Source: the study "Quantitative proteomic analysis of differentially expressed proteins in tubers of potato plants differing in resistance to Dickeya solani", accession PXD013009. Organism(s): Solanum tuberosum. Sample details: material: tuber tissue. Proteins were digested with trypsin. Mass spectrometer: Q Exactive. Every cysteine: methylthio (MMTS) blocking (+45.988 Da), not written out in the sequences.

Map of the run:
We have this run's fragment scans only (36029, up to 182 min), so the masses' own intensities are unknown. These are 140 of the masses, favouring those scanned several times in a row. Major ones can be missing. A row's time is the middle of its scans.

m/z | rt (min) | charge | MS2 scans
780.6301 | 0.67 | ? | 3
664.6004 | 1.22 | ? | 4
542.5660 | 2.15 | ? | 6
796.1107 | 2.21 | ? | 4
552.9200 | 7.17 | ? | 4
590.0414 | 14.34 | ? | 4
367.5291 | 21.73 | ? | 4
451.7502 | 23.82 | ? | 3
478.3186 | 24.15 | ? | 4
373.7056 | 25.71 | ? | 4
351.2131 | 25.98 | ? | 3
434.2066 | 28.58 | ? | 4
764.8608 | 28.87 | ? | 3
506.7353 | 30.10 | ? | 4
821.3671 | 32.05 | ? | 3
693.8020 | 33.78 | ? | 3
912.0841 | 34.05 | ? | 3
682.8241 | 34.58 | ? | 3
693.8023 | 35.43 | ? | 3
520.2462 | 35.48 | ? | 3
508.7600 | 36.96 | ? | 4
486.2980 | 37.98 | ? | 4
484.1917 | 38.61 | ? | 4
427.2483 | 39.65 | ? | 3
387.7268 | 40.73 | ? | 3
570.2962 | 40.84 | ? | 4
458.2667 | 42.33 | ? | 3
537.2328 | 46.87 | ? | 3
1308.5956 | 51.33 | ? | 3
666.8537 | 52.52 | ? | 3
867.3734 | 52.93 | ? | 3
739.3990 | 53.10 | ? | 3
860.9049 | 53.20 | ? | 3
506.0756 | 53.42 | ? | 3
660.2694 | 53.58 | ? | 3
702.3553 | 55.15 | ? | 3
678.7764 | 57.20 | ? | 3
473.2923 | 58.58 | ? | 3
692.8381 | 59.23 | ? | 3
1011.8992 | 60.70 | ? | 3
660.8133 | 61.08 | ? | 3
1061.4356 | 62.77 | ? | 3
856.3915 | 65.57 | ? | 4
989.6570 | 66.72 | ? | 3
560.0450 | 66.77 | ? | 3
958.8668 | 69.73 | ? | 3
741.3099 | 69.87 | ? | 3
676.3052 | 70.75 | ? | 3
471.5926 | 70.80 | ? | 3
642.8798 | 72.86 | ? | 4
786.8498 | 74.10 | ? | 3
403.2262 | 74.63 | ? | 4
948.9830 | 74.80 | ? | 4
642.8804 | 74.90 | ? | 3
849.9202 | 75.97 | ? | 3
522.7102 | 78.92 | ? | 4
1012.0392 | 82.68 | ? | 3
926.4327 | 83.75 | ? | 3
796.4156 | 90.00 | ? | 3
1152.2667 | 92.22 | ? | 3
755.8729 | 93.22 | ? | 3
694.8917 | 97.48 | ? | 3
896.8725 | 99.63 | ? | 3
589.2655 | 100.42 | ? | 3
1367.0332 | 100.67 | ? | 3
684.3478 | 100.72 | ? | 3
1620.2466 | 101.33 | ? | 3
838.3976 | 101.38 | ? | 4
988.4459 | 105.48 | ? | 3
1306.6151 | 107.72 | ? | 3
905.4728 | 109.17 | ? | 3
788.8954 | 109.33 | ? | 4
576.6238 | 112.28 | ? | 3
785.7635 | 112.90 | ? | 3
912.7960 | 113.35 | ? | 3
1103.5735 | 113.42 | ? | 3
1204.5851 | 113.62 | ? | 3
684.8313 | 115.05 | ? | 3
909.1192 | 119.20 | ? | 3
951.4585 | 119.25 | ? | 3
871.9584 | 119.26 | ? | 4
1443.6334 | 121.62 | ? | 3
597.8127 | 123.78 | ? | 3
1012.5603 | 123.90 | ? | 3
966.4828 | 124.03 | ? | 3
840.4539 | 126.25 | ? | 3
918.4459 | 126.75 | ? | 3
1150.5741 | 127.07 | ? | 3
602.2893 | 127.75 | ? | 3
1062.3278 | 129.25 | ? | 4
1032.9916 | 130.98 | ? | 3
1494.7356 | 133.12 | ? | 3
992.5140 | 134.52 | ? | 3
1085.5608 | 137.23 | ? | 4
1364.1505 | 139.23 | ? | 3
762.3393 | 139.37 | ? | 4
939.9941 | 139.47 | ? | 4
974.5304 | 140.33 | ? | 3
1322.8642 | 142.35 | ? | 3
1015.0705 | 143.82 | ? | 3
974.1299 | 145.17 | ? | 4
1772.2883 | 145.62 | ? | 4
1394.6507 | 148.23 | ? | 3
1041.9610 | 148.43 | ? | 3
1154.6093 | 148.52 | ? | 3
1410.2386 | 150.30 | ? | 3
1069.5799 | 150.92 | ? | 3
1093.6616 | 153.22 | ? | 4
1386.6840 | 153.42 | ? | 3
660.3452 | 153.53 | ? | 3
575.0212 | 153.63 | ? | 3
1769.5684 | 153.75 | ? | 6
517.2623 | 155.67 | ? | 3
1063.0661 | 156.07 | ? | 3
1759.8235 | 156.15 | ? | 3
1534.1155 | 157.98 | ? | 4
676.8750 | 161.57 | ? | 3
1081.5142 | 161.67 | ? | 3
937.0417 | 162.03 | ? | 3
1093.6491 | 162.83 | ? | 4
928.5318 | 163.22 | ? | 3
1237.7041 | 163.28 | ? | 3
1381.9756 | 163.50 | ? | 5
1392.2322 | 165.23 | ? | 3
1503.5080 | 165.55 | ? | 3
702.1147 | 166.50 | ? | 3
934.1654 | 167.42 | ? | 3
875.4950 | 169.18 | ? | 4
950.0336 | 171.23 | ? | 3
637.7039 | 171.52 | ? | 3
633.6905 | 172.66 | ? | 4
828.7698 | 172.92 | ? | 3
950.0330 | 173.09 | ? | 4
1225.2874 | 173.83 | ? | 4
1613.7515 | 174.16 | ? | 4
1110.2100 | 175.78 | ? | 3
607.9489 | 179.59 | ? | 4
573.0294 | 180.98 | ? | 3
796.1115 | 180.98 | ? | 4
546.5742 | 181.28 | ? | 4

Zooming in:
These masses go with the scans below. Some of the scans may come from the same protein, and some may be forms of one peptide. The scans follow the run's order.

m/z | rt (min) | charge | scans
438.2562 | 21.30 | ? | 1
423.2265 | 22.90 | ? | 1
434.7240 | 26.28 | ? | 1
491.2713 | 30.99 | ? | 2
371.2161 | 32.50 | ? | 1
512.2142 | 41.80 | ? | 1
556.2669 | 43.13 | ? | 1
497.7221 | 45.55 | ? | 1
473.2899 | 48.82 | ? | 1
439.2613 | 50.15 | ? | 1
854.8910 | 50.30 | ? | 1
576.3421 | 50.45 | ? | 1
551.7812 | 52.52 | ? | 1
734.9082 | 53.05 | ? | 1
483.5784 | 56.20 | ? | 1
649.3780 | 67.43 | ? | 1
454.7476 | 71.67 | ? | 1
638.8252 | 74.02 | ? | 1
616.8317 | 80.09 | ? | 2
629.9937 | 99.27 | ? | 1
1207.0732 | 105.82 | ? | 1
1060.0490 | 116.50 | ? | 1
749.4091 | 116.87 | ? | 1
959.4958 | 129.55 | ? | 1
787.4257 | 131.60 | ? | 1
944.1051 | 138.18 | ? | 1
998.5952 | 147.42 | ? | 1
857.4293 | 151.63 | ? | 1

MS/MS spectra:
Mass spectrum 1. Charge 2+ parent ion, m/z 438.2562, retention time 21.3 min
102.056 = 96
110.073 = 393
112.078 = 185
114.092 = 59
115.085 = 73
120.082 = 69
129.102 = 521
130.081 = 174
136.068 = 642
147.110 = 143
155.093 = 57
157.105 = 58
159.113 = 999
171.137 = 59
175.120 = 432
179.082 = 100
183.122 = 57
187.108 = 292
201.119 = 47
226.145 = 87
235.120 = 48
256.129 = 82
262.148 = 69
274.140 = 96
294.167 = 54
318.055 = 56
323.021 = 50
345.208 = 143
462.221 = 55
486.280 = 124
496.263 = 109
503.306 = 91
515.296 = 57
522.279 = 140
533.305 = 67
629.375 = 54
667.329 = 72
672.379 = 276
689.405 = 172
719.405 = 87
Peak assignments:
ion	m/z
y1 +R	175.120
y6	689.405
y6^2	345.208
b2 +VS	187.108
b3 +S	274.140
y6-NH3	672.379
b3-H2O	256.129
a2	159.113
Best hit: VSSGLRTR (prob. 15%) or SVRTLGSR (prob. 10%)

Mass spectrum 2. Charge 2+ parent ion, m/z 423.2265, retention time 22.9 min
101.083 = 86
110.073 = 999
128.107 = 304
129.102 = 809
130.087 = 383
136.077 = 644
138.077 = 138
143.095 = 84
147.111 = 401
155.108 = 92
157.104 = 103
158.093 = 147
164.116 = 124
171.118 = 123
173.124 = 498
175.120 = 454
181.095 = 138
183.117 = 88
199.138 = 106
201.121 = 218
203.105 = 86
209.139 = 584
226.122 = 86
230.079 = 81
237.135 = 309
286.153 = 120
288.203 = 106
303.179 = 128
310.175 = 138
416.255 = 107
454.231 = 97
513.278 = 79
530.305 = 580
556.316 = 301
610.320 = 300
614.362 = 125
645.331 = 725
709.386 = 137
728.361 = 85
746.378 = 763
Peak assignments:
ion	m/z
y1 +R	175.120
y2 +Q	303.179
y3 +L	416.255
y4 +N	530.305
y5 +D	645.331
y6 +T	746.378
b2 +VT	201.121
y1-NH3	158.093
y2-NH3	286.153
y4-NH3	513.278
y6-H2O	728.361
Best hit: VTDNLQR (prob. 99%)

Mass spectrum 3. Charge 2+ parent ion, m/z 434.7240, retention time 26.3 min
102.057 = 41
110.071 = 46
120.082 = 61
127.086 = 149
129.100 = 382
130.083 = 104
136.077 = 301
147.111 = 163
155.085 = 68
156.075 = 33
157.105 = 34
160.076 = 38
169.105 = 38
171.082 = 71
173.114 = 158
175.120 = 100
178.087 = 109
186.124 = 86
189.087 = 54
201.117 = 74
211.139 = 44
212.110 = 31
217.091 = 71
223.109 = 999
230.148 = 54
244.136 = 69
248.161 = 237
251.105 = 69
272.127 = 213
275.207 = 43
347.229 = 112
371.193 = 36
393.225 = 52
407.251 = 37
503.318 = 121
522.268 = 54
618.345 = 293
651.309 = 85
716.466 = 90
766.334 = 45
Peak assignments:
ion	m/z
y1 +K	147.111
y2 +T	248.161
y3 +V	347.229
y5 +GV	503.318
y6 +D	618.345
b2 +SY	251.105
y2-H2O	230.148
a2	223.109
int DGVV	371.193
imm. Y	136.077
Best hit: SYDGVVTK (prob. 99%)

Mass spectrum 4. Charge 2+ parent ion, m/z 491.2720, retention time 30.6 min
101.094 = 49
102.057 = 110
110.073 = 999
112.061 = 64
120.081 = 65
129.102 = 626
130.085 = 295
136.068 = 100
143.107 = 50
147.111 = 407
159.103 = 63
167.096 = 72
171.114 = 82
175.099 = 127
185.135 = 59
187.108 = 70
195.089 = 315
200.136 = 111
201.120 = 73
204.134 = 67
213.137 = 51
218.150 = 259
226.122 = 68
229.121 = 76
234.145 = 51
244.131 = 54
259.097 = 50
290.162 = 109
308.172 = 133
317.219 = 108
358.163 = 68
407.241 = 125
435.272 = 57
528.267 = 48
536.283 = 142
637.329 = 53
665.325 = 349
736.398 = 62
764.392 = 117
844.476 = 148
Peak assignments:
ion	m/z
y1 +K	147.111
y2 +A	218.150
y3 +V	317.219
y8	844.476
b2 +HG	195.089
b3 +L	308.172
b4 +V	407.241
b5 +E	536.283
b6 +E	665.325
b7 +V	764.392
y1-H2O	129.102
y1-NH3	130.085
b3-H2O	290.162
a2	167.096
a6	637.329
a7	736.398
int GL	171.114
int VEE	358.163
imm. H	110.073
Best hit: HGLVEEVAK (prob. 99%)

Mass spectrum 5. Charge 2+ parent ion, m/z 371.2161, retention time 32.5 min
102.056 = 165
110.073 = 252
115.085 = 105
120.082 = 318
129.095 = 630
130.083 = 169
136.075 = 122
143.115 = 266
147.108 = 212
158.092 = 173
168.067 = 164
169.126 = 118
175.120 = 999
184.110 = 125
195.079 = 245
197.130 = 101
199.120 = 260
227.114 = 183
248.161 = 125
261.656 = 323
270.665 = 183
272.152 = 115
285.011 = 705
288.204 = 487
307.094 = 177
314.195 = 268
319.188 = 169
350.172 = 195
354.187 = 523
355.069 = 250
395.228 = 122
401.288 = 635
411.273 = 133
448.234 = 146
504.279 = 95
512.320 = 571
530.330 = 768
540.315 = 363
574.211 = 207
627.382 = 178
Peak assignments:
ion	m/z
y1 +R	175.120
y2 +L	288.204
y3 +L	401.288
y4 +E	530.330
y1-NH3	158.092
y4-H2O	512.320
a3	184.110
imm. E	102.056
Best hit: GPGELLR (prob. 50%) or GGPELLR (prob. 25%)

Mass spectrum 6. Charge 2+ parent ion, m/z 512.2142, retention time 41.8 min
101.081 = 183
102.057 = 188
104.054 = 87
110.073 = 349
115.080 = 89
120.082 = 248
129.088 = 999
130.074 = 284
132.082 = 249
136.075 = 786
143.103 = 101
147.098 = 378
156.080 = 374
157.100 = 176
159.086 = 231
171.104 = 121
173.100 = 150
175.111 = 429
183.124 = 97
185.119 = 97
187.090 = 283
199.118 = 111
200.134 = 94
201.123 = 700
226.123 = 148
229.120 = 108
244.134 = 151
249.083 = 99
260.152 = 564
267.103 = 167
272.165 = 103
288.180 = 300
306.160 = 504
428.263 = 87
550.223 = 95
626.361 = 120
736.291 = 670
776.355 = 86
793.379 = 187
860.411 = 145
Peak assignments:
ion	m/z
y2 +MR	306.160
y4 +ED	550.223
y6 +GE	736.291
y4-NH3^2	267.103
imm. M	104.054
Best hit: TWGEEDMR (prob. 90%)

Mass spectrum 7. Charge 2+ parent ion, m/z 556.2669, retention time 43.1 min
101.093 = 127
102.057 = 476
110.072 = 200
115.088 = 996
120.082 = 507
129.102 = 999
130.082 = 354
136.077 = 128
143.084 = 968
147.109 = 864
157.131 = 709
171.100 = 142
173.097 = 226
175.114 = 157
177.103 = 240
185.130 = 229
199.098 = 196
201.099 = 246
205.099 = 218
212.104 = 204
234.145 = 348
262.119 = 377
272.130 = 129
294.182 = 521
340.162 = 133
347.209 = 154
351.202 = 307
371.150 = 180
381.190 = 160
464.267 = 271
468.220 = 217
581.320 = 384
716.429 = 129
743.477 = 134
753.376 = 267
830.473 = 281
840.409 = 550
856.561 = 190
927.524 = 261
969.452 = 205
Peak assignments:
ion	m/z
y2 +FK	294.182
y7	753.376
y8 +S	840.409
y9 +E	969.452
b2 +AA	143.084
y1-H2O	129.102
a2	115.088
imm. E	102.057
imm. F	120.082
Best hit: AAESGDSSLFK (prob. 99%)

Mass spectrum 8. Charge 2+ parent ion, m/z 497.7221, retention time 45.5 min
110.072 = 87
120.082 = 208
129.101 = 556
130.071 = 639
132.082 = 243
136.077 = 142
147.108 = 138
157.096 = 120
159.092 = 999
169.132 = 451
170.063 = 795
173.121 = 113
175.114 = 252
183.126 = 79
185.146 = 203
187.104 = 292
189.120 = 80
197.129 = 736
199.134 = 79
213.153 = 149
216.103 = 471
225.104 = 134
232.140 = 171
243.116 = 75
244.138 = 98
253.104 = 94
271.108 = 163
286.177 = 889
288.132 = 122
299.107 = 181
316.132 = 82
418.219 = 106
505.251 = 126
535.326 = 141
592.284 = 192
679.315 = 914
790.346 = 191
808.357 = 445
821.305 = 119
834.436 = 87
Peak assignments:
ion	m/z
y2 +GR	232.140
y3 +W	418.219
y4 +S	505.251
y5 +S	592.284
y6 +S	679.315
y7 +E	808.357
b2 +WE	316.132
y7-H2O	790.346
a2	288.132
imm. W	159.092
Best hit: WESSSWGR (prob. 99%)

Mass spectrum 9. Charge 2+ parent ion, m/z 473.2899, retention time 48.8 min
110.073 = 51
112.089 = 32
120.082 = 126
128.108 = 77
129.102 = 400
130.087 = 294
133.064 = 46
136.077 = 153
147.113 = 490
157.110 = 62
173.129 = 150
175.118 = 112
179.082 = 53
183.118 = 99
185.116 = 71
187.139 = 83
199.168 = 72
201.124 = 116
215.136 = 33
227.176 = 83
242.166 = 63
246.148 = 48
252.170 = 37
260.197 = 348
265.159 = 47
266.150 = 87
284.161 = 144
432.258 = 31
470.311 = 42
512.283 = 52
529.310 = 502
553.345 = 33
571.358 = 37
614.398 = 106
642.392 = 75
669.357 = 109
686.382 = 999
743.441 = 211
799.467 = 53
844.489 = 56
Peak assignments:
ion	m/z
y1 +K	147.113
y2 +I	260.197
b4	470.311
b5 +T	571.358
b6 +D	686.382
b7 +I	799.467
y1-H2O	129.102
y1-NH3	130.087
b5-H2O	553.345
b6-NH3	669.357
int LS-CO	173.129
int LS	201.124
imm. R-NH3	112.089
Best hit: RLSLTDIK (prob. 98%)

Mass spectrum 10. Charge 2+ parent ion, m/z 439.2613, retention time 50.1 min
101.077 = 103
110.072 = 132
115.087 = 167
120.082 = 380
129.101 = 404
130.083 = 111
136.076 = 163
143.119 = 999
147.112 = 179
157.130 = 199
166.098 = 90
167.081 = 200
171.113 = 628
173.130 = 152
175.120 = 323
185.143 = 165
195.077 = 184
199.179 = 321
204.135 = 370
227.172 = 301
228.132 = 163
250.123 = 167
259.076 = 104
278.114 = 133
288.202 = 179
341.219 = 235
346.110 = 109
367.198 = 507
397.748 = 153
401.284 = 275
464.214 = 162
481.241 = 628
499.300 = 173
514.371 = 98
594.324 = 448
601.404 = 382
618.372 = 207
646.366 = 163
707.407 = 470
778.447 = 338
Peak assignments:
ion	m/z
y1 +K	147.112
y2 +G	204.135
y3 +Y	367.198
y4 +N	481.241
y5 +I	594.324
y6 +L	707.407
y7 +A	778.447
b2 +VA	171.113
y1-H2O	129.101
y4-NH3	464.214
a2	143.119
int NY	278.114
int LIN	341.219
imm. Y	136.076
Best hit: VALINYGK (prob. 99%)

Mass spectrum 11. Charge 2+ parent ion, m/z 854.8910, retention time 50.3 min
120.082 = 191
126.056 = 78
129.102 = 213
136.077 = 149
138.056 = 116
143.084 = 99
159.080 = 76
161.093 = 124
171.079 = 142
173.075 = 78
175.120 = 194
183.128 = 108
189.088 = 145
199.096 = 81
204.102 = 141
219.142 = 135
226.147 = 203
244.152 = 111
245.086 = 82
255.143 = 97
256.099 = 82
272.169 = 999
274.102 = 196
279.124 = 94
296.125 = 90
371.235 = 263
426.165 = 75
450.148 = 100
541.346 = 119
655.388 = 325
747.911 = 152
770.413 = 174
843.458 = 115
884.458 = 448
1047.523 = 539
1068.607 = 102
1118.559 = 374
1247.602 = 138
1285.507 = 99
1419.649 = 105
Peak assignments:
ion	m/z
y1 +R	175.120
y2 +P	272.169
y5 +GLV	541.346
y6 +N	655.388
y7 +D	770.413
y8 +N	884.458
y9 +Y	1047.523
y10 +A	1118.559
y11 +E	1247.602
y13 +GD	1419.649
b2 +TS	189.088
y2-NH3	255.143
b2-H2O	171.079
a2	161.093
int TGD	274.102
imm. Y	136.077
Best hit: TSTGDEAYNDNGLVPR (prob. 99%)

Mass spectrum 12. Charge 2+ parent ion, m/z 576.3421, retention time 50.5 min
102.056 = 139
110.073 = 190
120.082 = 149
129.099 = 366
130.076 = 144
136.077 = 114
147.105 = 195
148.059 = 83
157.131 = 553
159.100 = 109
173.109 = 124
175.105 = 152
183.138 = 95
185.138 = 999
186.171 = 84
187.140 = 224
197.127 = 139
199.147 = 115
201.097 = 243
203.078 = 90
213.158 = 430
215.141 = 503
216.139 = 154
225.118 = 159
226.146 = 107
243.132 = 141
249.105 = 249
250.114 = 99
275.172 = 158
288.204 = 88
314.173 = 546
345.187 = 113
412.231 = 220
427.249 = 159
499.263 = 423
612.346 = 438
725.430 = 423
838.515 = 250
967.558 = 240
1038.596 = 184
Peak assignments:
ion	m/z
y3 +GAK	275.172
y4 +H	412.231
y5 +S	499.263
y6 +I	612.346
y7 +L	725.430
y8 +L	838.515
y9 +E	967.558
y10 +A	1038.596
b3 +IAE	314.173
int EL-CO	215.141
int EL	243.132
imm. E	102.056
imm. H	110.073
Best hit: IAELLISHGAK (prob. 99%)

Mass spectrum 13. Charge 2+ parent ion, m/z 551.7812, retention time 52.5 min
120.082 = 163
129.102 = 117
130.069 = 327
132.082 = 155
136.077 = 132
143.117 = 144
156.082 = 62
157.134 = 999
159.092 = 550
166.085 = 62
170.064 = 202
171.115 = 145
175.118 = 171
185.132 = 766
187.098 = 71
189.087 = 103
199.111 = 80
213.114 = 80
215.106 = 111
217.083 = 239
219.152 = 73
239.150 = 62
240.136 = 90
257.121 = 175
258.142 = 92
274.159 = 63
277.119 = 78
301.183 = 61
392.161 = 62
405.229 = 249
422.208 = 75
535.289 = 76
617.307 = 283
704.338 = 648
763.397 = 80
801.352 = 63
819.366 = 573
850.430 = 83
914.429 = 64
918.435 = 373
Peak assignments:
ion	m/z
y1 +R	175.118
y3 +MV	405.229
y5 +PD	617.307
y6 +S	704.338
y7 +D	819.366
y8 +V	918.435
y7-H2O	801.352
a2	157.134
Best hit: ALVDSPDMVR (prob. 99%)

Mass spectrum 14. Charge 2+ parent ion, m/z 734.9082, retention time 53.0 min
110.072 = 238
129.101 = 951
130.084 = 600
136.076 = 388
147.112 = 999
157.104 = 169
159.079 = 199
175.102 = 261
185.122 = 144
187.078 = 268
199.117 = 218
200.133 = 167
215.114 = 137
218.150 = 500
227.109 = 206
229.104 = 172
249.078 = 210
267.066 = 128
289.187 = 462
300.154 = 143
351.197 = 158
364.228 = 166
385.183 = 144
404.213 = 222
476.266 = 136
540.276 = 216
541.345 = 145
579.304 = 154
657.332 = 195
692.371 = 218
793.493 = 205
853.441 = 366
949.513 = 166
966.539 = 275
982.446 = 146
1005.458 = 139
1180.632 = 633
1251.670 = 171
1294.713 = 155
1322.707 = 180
Peak assignments:
ion	m/z
y1 +K	147.112
y2 +A	218.150
y3 +A	289.187
y4 +D	404.213
y10^2	541.345
b2 +AS	159.079
b6	657.332
b9 +PVL	966.539
b11 +VD	1180.632
b12 +A	1251.670
b13 +A	1322.707
y1-H2O	129.101
y1-NH3	130.084
b9-NH3	949.513
a13	1294.713
Best hit: ASNDLRPVLVDAAK (prob. 99%)

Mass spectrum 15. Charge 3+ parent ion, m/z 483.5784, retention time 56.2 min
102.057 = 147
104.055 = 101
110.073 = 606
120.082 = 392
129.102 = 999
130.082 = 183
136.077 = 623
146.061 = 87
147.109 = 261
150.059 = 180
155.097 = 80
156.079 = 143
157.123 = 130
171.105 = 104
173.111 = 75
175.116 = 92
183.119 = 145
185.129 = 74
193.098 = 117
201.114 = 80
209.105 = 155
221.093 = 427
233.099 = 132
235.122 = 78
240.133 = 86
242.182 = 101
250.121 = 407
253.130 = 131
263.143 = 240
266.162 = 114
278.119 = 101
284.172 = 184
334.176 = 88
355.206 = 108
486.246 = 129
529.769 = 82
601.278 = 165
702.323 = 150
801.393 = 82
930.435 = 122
Peak assignments:
ion	m/z
y2 +HK	284.172
y3 +A	355.206
y4 +M	486.246
y5 +D	601.278
y6 +T	702.323
y7 +V	801.393
y8 +E	930.435
y9^2 +K	529.769
y1-H2O	129.102
y2-H2O	266.162
a2	250.121
imm. M	104.055
imm. H	110.073
imm. Y	136.077
Best hit: NYIKEVTDMAHK (prob. 99%)

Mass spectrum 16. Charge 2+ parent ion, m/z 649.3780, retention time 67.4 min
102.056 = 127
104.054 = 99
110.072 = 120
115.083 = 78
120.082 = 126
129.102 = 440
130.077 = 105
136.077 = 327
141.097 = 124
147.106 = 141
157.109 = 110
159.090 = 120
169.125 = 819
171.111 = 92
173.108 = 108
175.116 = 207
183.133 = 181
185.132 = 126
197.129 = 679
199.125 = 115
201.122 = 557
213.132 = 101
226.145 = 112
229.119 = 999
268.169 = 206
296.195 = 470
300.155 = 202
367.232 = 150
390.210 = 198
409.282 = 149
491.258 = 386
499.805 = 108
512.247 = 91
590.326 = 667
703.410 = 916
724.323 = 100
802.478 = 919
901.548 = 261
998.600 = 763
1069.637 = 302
Peak assignments:
ion	m/z
y1 +R	175.116
y4 +GAS	390.210
y5 +T	491.258
y6 +V	590.326
y7 +I	703.410
y8 +V	802.478
y9 +V	901.548
y10 +P	998.600
y10^2	499.805
y11 +A	1069.637
b2 +VE	229.119
b3 +A	300.155
y1-H2O	157.109
a2	201.122
int PV	197.129
int PVV	296.195
int APVV	367.232
int PVVI	409.282
imm. E	102.056
Best hit: VEAPVVIVTGASR (prob. 99%)

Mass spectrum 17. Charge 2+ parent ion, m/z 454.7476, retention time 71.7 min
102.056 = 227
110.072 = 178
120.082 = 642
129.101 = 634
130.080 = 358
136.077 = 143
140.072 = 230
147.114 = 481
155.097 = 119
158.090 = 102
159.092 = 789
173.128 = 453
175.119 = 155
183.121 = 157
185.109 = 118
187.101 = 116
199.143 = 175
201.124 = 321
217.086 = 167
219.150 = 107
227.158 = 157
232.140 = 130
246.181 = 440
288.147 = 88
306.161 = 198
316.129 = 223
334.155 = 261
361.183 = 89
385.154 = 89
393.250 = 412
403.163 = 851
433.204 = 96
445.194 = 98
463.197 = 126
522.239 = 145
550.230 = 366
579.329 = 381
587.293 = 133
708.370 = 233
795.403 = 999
Peak assignments:
ion	m/z
y1 +K	147.114
y2 +V	246.181
y3 +F	393.250
y4 +W	579.329
y5 +E	708.370
y6 +S	795.403
b2 +IS	201.124
y1-H2O	129.101
a2	173.128
int WF-CO	306.161
int EW	316.129
int WF	334.155
int SEW-H2O	385.154
int SEW	403.163
int EWF	463.197
int SEWF	550.230
imm. E	102.056
imm. F	120.082
imm. W	159.092
Best hit: ISEWFVK (prob. 99%)

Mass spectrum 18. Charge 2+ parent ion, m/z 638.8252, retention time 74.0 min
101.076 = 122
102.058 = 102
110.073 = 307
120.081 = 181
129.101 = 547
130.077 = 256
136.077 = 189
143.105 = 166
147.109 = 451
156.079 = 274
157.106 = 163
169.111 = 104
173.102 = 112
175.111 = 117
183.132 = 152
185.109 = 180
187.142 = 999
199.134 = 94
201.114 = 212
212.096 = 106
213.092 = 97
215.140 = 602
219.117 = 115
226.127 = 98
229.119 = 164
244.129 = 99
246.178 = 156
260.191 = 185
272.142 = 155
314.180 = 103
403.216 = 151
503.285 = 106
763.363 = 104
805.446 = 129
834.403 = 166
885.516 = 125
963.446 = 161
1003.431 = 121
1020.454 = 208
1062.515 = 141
Peak assignments:
ion	m/z
y2 +VK	246.178
y5 +AAD	503.285
y7 +ME	763.363
y8 +A	834.403
y9 +E	963.446
y10 +V	1062.515
b2 +TL	215.140
y1-H2O	129.101
a2	187.142
Best hit: TLVEAMEAADVK (prob. 99%)

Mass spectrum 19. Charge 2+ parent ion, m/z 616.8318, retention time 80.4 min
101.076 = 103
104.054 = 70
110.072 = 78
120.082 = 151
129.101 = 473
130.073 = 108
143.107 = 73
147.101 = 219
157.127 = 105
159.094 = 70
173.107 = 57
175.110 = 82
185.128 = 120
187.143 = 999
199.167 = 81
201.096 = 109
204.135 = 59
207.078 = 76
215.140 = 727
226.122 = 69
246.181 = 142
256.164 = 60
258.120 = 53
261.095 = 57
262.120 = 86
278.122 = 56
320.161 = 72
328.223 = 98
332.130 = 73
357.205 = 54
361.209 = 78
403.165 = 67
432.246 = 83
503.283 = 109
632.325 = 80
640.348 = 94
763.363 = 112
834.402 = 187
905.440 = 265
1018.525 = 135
Peak assignments:
ion	m/z
y2 +VK	246.181
y3 +D	361.209
y4 +A	432.246
y5 +A	503.283
y6 +E	632.325
y7 +M	763.363
y8 +A	834.402
y9 +A	905.440
y10 +I	1018.525
b2 +TL	215.140
b3 +I	328.223
y1-H2O	129.101
a2	187.143
int IA	185.128
int IAA	256.164
int AME	332.130
int AAME	403.165
imm. M	104.054
Best hit: TLIAAMEAADVK (prob. 99%)

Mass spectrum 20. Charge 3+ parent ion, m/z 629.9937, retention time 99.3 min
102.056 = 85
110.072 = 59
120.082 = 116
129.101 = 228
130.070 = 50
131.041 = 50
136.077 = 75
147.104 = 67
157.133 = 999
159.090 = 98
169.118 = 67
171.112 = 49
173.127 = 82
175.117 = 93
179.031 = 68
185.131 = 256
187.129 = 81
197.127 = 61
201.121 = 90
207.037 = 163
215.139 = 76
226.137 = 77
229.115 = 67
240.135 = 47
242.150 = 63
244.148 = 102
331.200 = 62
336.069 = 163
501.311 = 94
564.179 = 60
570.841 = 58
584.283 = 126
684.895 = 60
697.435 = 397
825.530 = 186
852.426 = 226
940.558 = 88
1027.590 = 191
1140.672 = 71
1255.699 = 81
Peak assignments:
ion	m/z
y1 +R	175.117
y5	501.311
y7 +PV	697.435
y8 +K	825.530
y9 +D	940.558
y10 +S	1027.590
y11 +L	1140.672
y11^2	570.841
y12 +D	1255.699
y13^2 +L	684.895
y16^2 +GCE	852.426
b3 +AIG	242.150
a2	157.133
int IG	171.112
int LS-CO	173.127
int PV	197.127
int LS	201.121
int GCE	336.069
imm. E	102.056
Best hit: AIGCELDLSDKPVGLGVR (prob. 99%)

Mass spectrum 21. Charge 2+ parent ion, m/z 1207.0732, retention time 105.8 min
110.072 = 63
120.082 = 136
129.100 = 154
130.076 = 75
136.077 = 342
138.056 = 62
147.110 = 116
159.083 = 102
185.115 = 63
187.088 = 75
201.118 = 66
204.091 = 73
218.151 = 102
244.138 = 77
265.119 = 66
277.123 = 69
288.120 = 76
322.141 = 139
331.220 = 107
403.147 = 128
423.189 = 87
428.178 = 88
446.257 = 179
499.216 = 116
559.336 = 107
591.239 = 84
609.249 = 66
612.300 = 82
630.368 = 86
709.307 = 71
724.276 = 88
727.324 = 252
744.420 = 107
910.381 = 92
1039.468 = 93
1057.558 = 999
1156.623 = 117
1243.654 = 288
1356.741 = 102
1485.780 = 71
Peak assignments:
ion	m/z
y1 +K	147.110
y2 +A	218.151
y4 +DL	446.257
y5 +L	559.336
y7 +NA	744.420
y10 +PSE	1057.558
y11 +V	1156.623
y12 +S	1243.654
y13 +I	1356.741
y14 +E	1485.780
b3 +TGY	322.141
b4 +T	423.189
b6 +GE	609.249
b7 +D	724.276
b6-H2O	591.239
int YT	265.119
int TGE	288.120
int TGED	403.147
int PSEN	428.178
int PSENA	499.216
int PSENAL	612.300
imm. F	120.082
imm. Y	136.077
Best hit: TGYTGEDGFEISVPSENALDLAK (prob. 99%)

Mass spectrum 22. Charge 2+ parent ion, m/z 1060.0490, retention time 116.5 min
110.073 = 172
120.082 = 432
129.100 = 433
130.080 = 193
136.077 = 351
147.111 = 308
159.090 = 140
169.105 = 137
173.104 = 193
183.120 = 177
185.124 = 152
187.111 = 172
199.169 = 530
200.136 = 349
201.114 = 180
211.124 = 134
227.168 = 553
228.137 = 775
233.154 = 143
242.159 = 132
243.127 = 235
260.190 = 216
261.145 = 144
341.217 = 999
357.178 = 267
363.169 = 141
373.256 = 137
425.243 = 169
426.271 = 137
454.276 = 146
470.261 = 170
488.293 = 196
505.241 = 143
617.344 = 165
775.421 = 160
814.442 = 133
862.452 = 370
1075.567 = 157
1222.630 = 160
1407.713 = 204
Peak assignments:
ion	m/z
y1 +K	147.111
y5	617.344
y7 +SA	775.421
y8 +S	862.452
y10 +NV	1075.567
y11 +F	1222.630
y14 +GGA	1407.713
b3 +ILN	341.217
int NLE	357.178
int LNLE	470.261
imm. F	120.082
Best hit: ILNLEEGGAFNVSSAEDILK (prob. 90%)

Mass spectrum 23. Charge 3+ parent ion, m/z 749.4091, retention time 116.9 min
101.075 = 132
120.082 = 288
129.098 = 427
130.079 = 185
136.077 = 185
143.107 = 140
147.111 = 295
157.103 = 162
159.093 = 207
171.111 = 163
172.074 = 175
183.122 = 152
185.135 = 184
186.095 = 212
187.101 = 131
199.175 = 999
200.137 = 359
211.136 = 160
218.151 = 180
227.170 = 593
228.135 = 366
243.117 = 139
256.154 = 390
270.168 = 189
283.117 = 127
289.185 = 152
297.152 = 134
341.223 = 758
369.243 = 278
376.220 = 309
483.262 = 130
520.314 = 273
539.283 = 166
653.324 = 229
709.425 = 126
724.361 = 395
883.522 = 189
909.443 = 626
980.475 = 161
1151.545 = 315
Peak assignments:
ion	m/z
y1 +K	147.111
y2 +A	218.151
y3 +A	289.185
y4 +S	376.220
y5 +Y	539.283
y6 +N	653.324
y7 +A	724.361
y9 +GQ	909.443
y10 +A	980.475
y12 +GN	1151.545
b3 +IIN	341.223
b9	883.522
b7-H2O	709.425
imm. Y	136.077
Best hit: IINISSVVGLVGNAGQANYSAAK (prob. 99%)

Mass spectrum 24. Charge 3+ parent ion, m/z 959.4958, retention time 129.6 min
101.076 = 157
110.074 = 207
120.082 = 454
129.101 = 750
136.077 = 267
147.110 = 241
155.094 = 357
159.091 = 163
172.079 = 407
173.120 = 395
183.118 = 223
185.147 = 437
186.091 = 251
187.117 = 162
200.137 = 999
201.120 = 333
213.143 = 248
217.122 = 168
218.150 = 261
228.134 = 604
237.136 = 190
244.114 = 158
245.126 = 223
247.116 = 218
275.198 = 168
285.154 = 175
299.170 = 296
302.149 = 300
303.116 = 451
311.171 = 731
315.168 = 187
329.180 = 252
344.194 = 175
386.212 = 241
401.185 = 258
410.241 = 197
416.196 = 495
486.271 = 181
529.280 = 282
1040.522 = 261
Peak assignments:
ion	m/z
y1 +K	147.110
y19^2	1040.522
b2 +NI	228.134
b3 +T	329.180
y1-H2O	129.101
b3-H2O	311.171
b4-H2O	410.241
a2	200.137
int VNA	285.154
int NAI	299.170
int PGF	302.149
int TVN	315.168
int PGFIA	486.271
imm. F	120.082
Best hit: NITVNAIAPGFIASDMTAQLSEDIEKK (prob. 60%)

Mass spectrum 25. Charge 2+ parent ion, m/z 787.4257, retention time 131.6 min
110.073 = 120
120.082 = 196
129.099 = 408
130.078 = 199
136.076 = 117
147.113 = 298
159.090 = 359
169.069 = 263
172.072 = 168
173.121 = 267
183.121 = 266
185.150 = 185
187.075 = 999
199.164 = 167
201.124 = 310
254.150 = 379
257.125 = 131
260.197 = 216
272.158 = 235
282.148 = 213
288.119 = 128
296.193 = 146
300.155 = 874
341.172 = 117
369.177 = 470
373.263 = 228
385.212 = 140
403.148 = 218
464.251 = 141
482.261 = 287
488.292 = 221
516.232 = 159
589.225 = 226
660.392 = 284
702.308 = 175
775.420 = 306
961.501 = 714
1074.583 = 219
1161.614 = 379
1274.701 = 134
Peak assignments:
ion	m/z
y1 +K	147.113
y2 +I	260.197
y6	660.392
y7 +D	775.420
y8 +W	961.501
y9 +I	1074.583
y10 +S	1161.614
y11 +L	1274.701
b3 +EGI	300.155
b3-H2O	282.148
b5-H2O	482.261
a3	272.158
int LS	201.124
int DTA	288.119
int DTAD	403.148
imm. W	159.090
Best hit: EGILSIWDTADIIK (prob. 99%)

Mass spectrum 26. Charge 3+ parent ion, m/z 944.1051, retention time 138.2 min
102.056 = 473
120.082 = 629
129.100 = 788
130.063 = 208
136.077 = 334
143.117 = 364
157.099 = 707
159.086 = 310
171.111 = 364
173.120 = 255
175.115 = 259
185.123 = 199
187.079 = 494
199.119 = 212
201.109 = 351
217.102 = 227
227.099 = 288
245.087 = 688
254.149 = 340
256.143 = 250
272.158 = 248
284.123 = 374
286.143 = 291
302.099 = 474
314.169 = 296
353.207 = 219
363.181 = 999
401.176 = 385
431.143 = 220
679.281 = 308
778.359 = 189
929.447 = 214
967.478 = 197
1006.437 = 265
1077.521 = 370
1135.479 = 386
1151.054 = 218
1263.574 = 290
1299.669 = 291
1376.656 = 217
Peak assignments:
ion	m/z
y3 +GMR	363.181
y6 +NSD	679.281
y7 +V	778.359
y9 +NN	1006.437
y10 +E	1135.479
y11 +K	1263.574
y12 +L	1376.656
y17^2	967.478
y19^2 +GY	1077.521
y20^2 +F	1151.054
b2 +VG	157.099
b3 +E	286.143
a2	129.100
int GED	302.099
int LAE	314.169
int GEDE	431.143
imm. E	102.056
imm. F	120.082
imm. Y	136.077
Best hit: VGEDEFGYMLAEILKENNVNSDGMR (prob. 99%)

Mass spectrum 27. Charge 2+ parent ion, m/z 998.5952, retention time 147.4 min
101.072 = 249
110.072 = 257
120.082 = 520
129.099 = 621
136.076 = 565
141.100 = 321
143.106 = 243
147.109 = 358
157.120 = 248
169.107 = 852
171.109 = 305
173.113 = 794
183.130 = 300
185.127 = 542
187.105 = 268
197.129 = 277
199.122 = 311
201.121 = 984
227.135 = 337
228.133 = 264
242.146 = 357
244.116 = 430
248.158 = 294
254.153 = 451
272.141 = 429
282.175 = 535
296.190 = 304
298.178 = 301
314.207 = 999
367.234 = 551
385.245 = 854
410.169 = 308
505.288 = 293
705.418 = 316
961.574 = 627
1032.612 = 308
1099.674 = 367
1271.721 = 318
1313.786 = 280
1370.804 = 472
Peak assignments:
ion	m/z
y2 +TK	248.158
y8	961.574
y9 +A	1032.612
y12 +PLA	1313.786
y13 +G	1370.804
b2 +SL	201.121
b3 +L	314.207
b4 +A	385.245
b4-H2O	367.234
imm. Q	101.072
imm. Y	136.076
Best hit: SLLALQGPLAAPVLQYLTK (prob. 90%)

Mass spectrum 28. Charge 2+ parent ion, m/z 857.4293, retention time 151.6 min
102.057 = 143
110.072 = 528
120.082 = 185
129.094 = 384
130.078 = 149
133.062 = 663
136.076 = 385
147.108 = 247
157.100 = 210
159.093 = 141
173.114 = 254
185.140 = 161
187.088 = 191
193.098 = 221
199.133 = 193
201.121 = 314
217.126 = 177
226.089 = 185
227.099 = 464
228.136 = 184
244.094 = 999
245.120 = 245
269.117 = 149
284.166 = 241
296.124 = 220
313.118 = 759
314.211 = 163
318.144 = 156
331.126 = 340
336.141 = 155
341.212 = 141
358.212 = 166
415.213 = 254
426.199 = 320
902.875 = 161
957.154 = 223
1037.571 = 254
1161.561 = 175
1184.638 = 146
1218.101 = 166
Peak assignments:
ion	m/z
y9	1037.571
y10 +F	1184.638
b2 +VG	157.100
imm. F	120.082
imm. Y	136.076
Best hit: VGEDEFGYMLAEILK (prob. 60%)

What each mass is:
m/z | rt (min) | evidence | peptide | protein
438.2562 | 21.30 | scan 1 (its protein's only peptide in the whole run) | VSSGLRTR (only a guess) | Uncharacterized protein (A0ABQ7VRN2), if the peptide is right (rests on one peptide)
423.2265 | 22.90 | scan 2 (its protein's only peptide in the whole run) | VTDNLQR | Uncharacterized protein (A0ABQ7VUI6) (rests on one peptide)
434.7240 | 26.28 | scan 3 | SYDGVVTK | GDCST
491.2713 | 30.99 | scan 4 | HGLVEEVAK | Delta-aminolevulinic acid dehydratase (A0ABQ7U890)
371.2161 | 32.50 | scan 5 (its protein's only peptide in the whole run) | GPGELLR (uncertain) | Cytochrome P450 (A0ABQ7U0S1), if the peptide is right (rests on one peptide)
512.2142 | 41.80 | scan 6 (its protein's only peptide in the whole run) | TWGEEDMR | Nucleolar phosphoprotein (M1AHF2) (rests on one peptide)
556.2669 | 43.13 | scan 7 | AAESGDSSLFK | Ankyrin repeat family protein (M1CQZ1)
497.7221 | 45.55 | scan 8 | WESSSWGR | Large ribosomal subunit protein eL14 domain-containing protein (A0ABQ7UMY0)
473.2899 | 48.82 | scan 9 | RLSLTDIK | Large ribosomal subunit protein eL14 domain-containing protein (A0ABQ7UMY0)
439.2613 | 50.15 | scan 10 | VALINYGK | a variant or close relative of Large ribosomal subunit protein eL14 domain-containing protein (A0ABQ7UMY0)
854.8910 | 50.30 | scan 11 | TSTGDEAYNDNGLVPR | Delta-aminolevulinic acid dehydratase (A0ABQ7U890)
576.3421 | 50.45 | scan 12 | IAELLISHGAK | Ankyrin repeat family protein (M1CQZ1)
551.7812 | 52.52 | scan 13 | ALVDSPDMVR | Large ribosomal subunit protein eL14 domain-containing protein (A0ABQ7UMY0)
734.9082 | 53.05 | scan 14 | ASNDLRPVLVDAAK | Ankyrin repeat family protein (M1CQZ1)
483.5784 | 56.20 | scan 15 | NYIKEVTDMAHK | Protein HEAT-STRESS-ASSOCIATED 32 (A0ABQ7VU96)
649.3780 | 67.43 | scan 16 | VEAPVVIVTGASR | 3-oxoacyl-[acyl-carrier-protein] reductase (A0ABQ7UKZ5)
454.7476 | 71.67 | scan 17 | ISEWFVK | Protein HEAT-STRESS-ASSOCIATED 32 (A0ABQ7VU96)
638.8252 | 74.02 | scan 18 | TLVEAMEAADVK | a variant or close relative of Large ribosomal subunit protein eL14 domain-containing protein (A0ABQ7UMY0)
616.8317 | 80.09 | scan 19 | TLIAAMEAADVK | Large ribosomal subunit protein eL14 domain-containing protein (A0ABQ7UMY0)
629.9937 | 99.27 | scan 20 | AIGCELDLSDKPVGLGVR | Glutaredoxin-dependent peroxiredoxin (A0ABQ7TR71)
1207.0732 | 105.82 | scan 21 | TGYTGEDGFEISVPSENALDLAK | GDCST
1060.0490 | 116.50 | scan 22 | ILNLEEGGAFNVSSAEDILK | Glutaredoxin-dependent peroxiredoxin (A0ABQ7TR71)
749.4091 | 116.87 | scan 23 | IINISSVVGLVGNAGQANYSAAK | 3-oxoacyl-[acyl-carrier-protein] reductase (A0ABQ7UKZ5)
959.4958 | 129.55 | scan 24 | NITVNAIAPGFIASDMTAQLSEDIEKK (uncertain) | 3-oxoacyl-[acyl-carrier-protein] reductase (A0ABQ7UKZ5), if the peptide is right
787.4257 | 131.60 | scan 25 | EGILSIWDTADIIK | fructokinase (A0ABQ7VU39)
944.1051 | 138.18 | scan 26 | VGEDEFGYMLAEILKENNVNSDGMR | fructokinase (A0ABQ7VU39)
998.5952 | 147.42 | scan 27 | SLLALQGPLAAPVLQYLTK | GDCST
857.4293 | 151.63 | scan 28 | VGEDEFGYMLAEILK (uncertain) | fructokinase (A0ABQ7VU39), if the peptide is right

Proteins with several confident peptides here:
- Scans 3, 21 and 27: 3 peptides of Aminomethyltransferase, mitochondrial (GDCST, P54260). These scans cover residues 181-199, 225-247 and 388-395 of its 406 residues.
- Scans 4 and 11: 2 peptides of Delta-aminolevulinic acid dehydratase (KY290_035545, A0ABQ7U890). These scans cover residues 159-167 and 188-203 of its 738 residues.
- Scans 7, 12 and 14: 3 peptides of Ankyrin repeat family protein (LOC102604063, M1CQZ1). These scans cover residues 18-28, 130-140 and 235-248 of its 253 residues.
- Scans 8, 9, 10, 13, 18 and 19: 6 peptides of Large ribosomal subunit protein eL14 domain-containing protein (KY290_029510, A0ABQ7UMY0) or of its close relatives.
- Scans 15 and 17: 2 peptides of Protein HEAT-STRESS-ASSOCIATED 32 (KY290_016050, A0ABQ7VU96). These scans cover residues 67-78 and 239-245 of its 286 residues.
- Scans 16 and 23: 2 peptides of 3-oxoacyl-[acyl-carrier-protein] reductase (KY290_028956, A0ABQ7UKZ5). These scans cover residues 76-88 and 210-232 of its 321 residues. Scan 24 may belong here too.
- Scans 20 and 22: 2 peptides of Glutaredoxin-dependent peroxiredoxin (KY290_035862, A0ABQ7TR71). These scans cover residues 180-197 and 212-231 of its 233 residues.
- Scans 25 and 26: 2 peptides of fructokinase (KY290_015266, A0ABQ7VU39). These scans cover residues 124-148 and 247-260 of its 389 residues. Scan 28 may belong here too.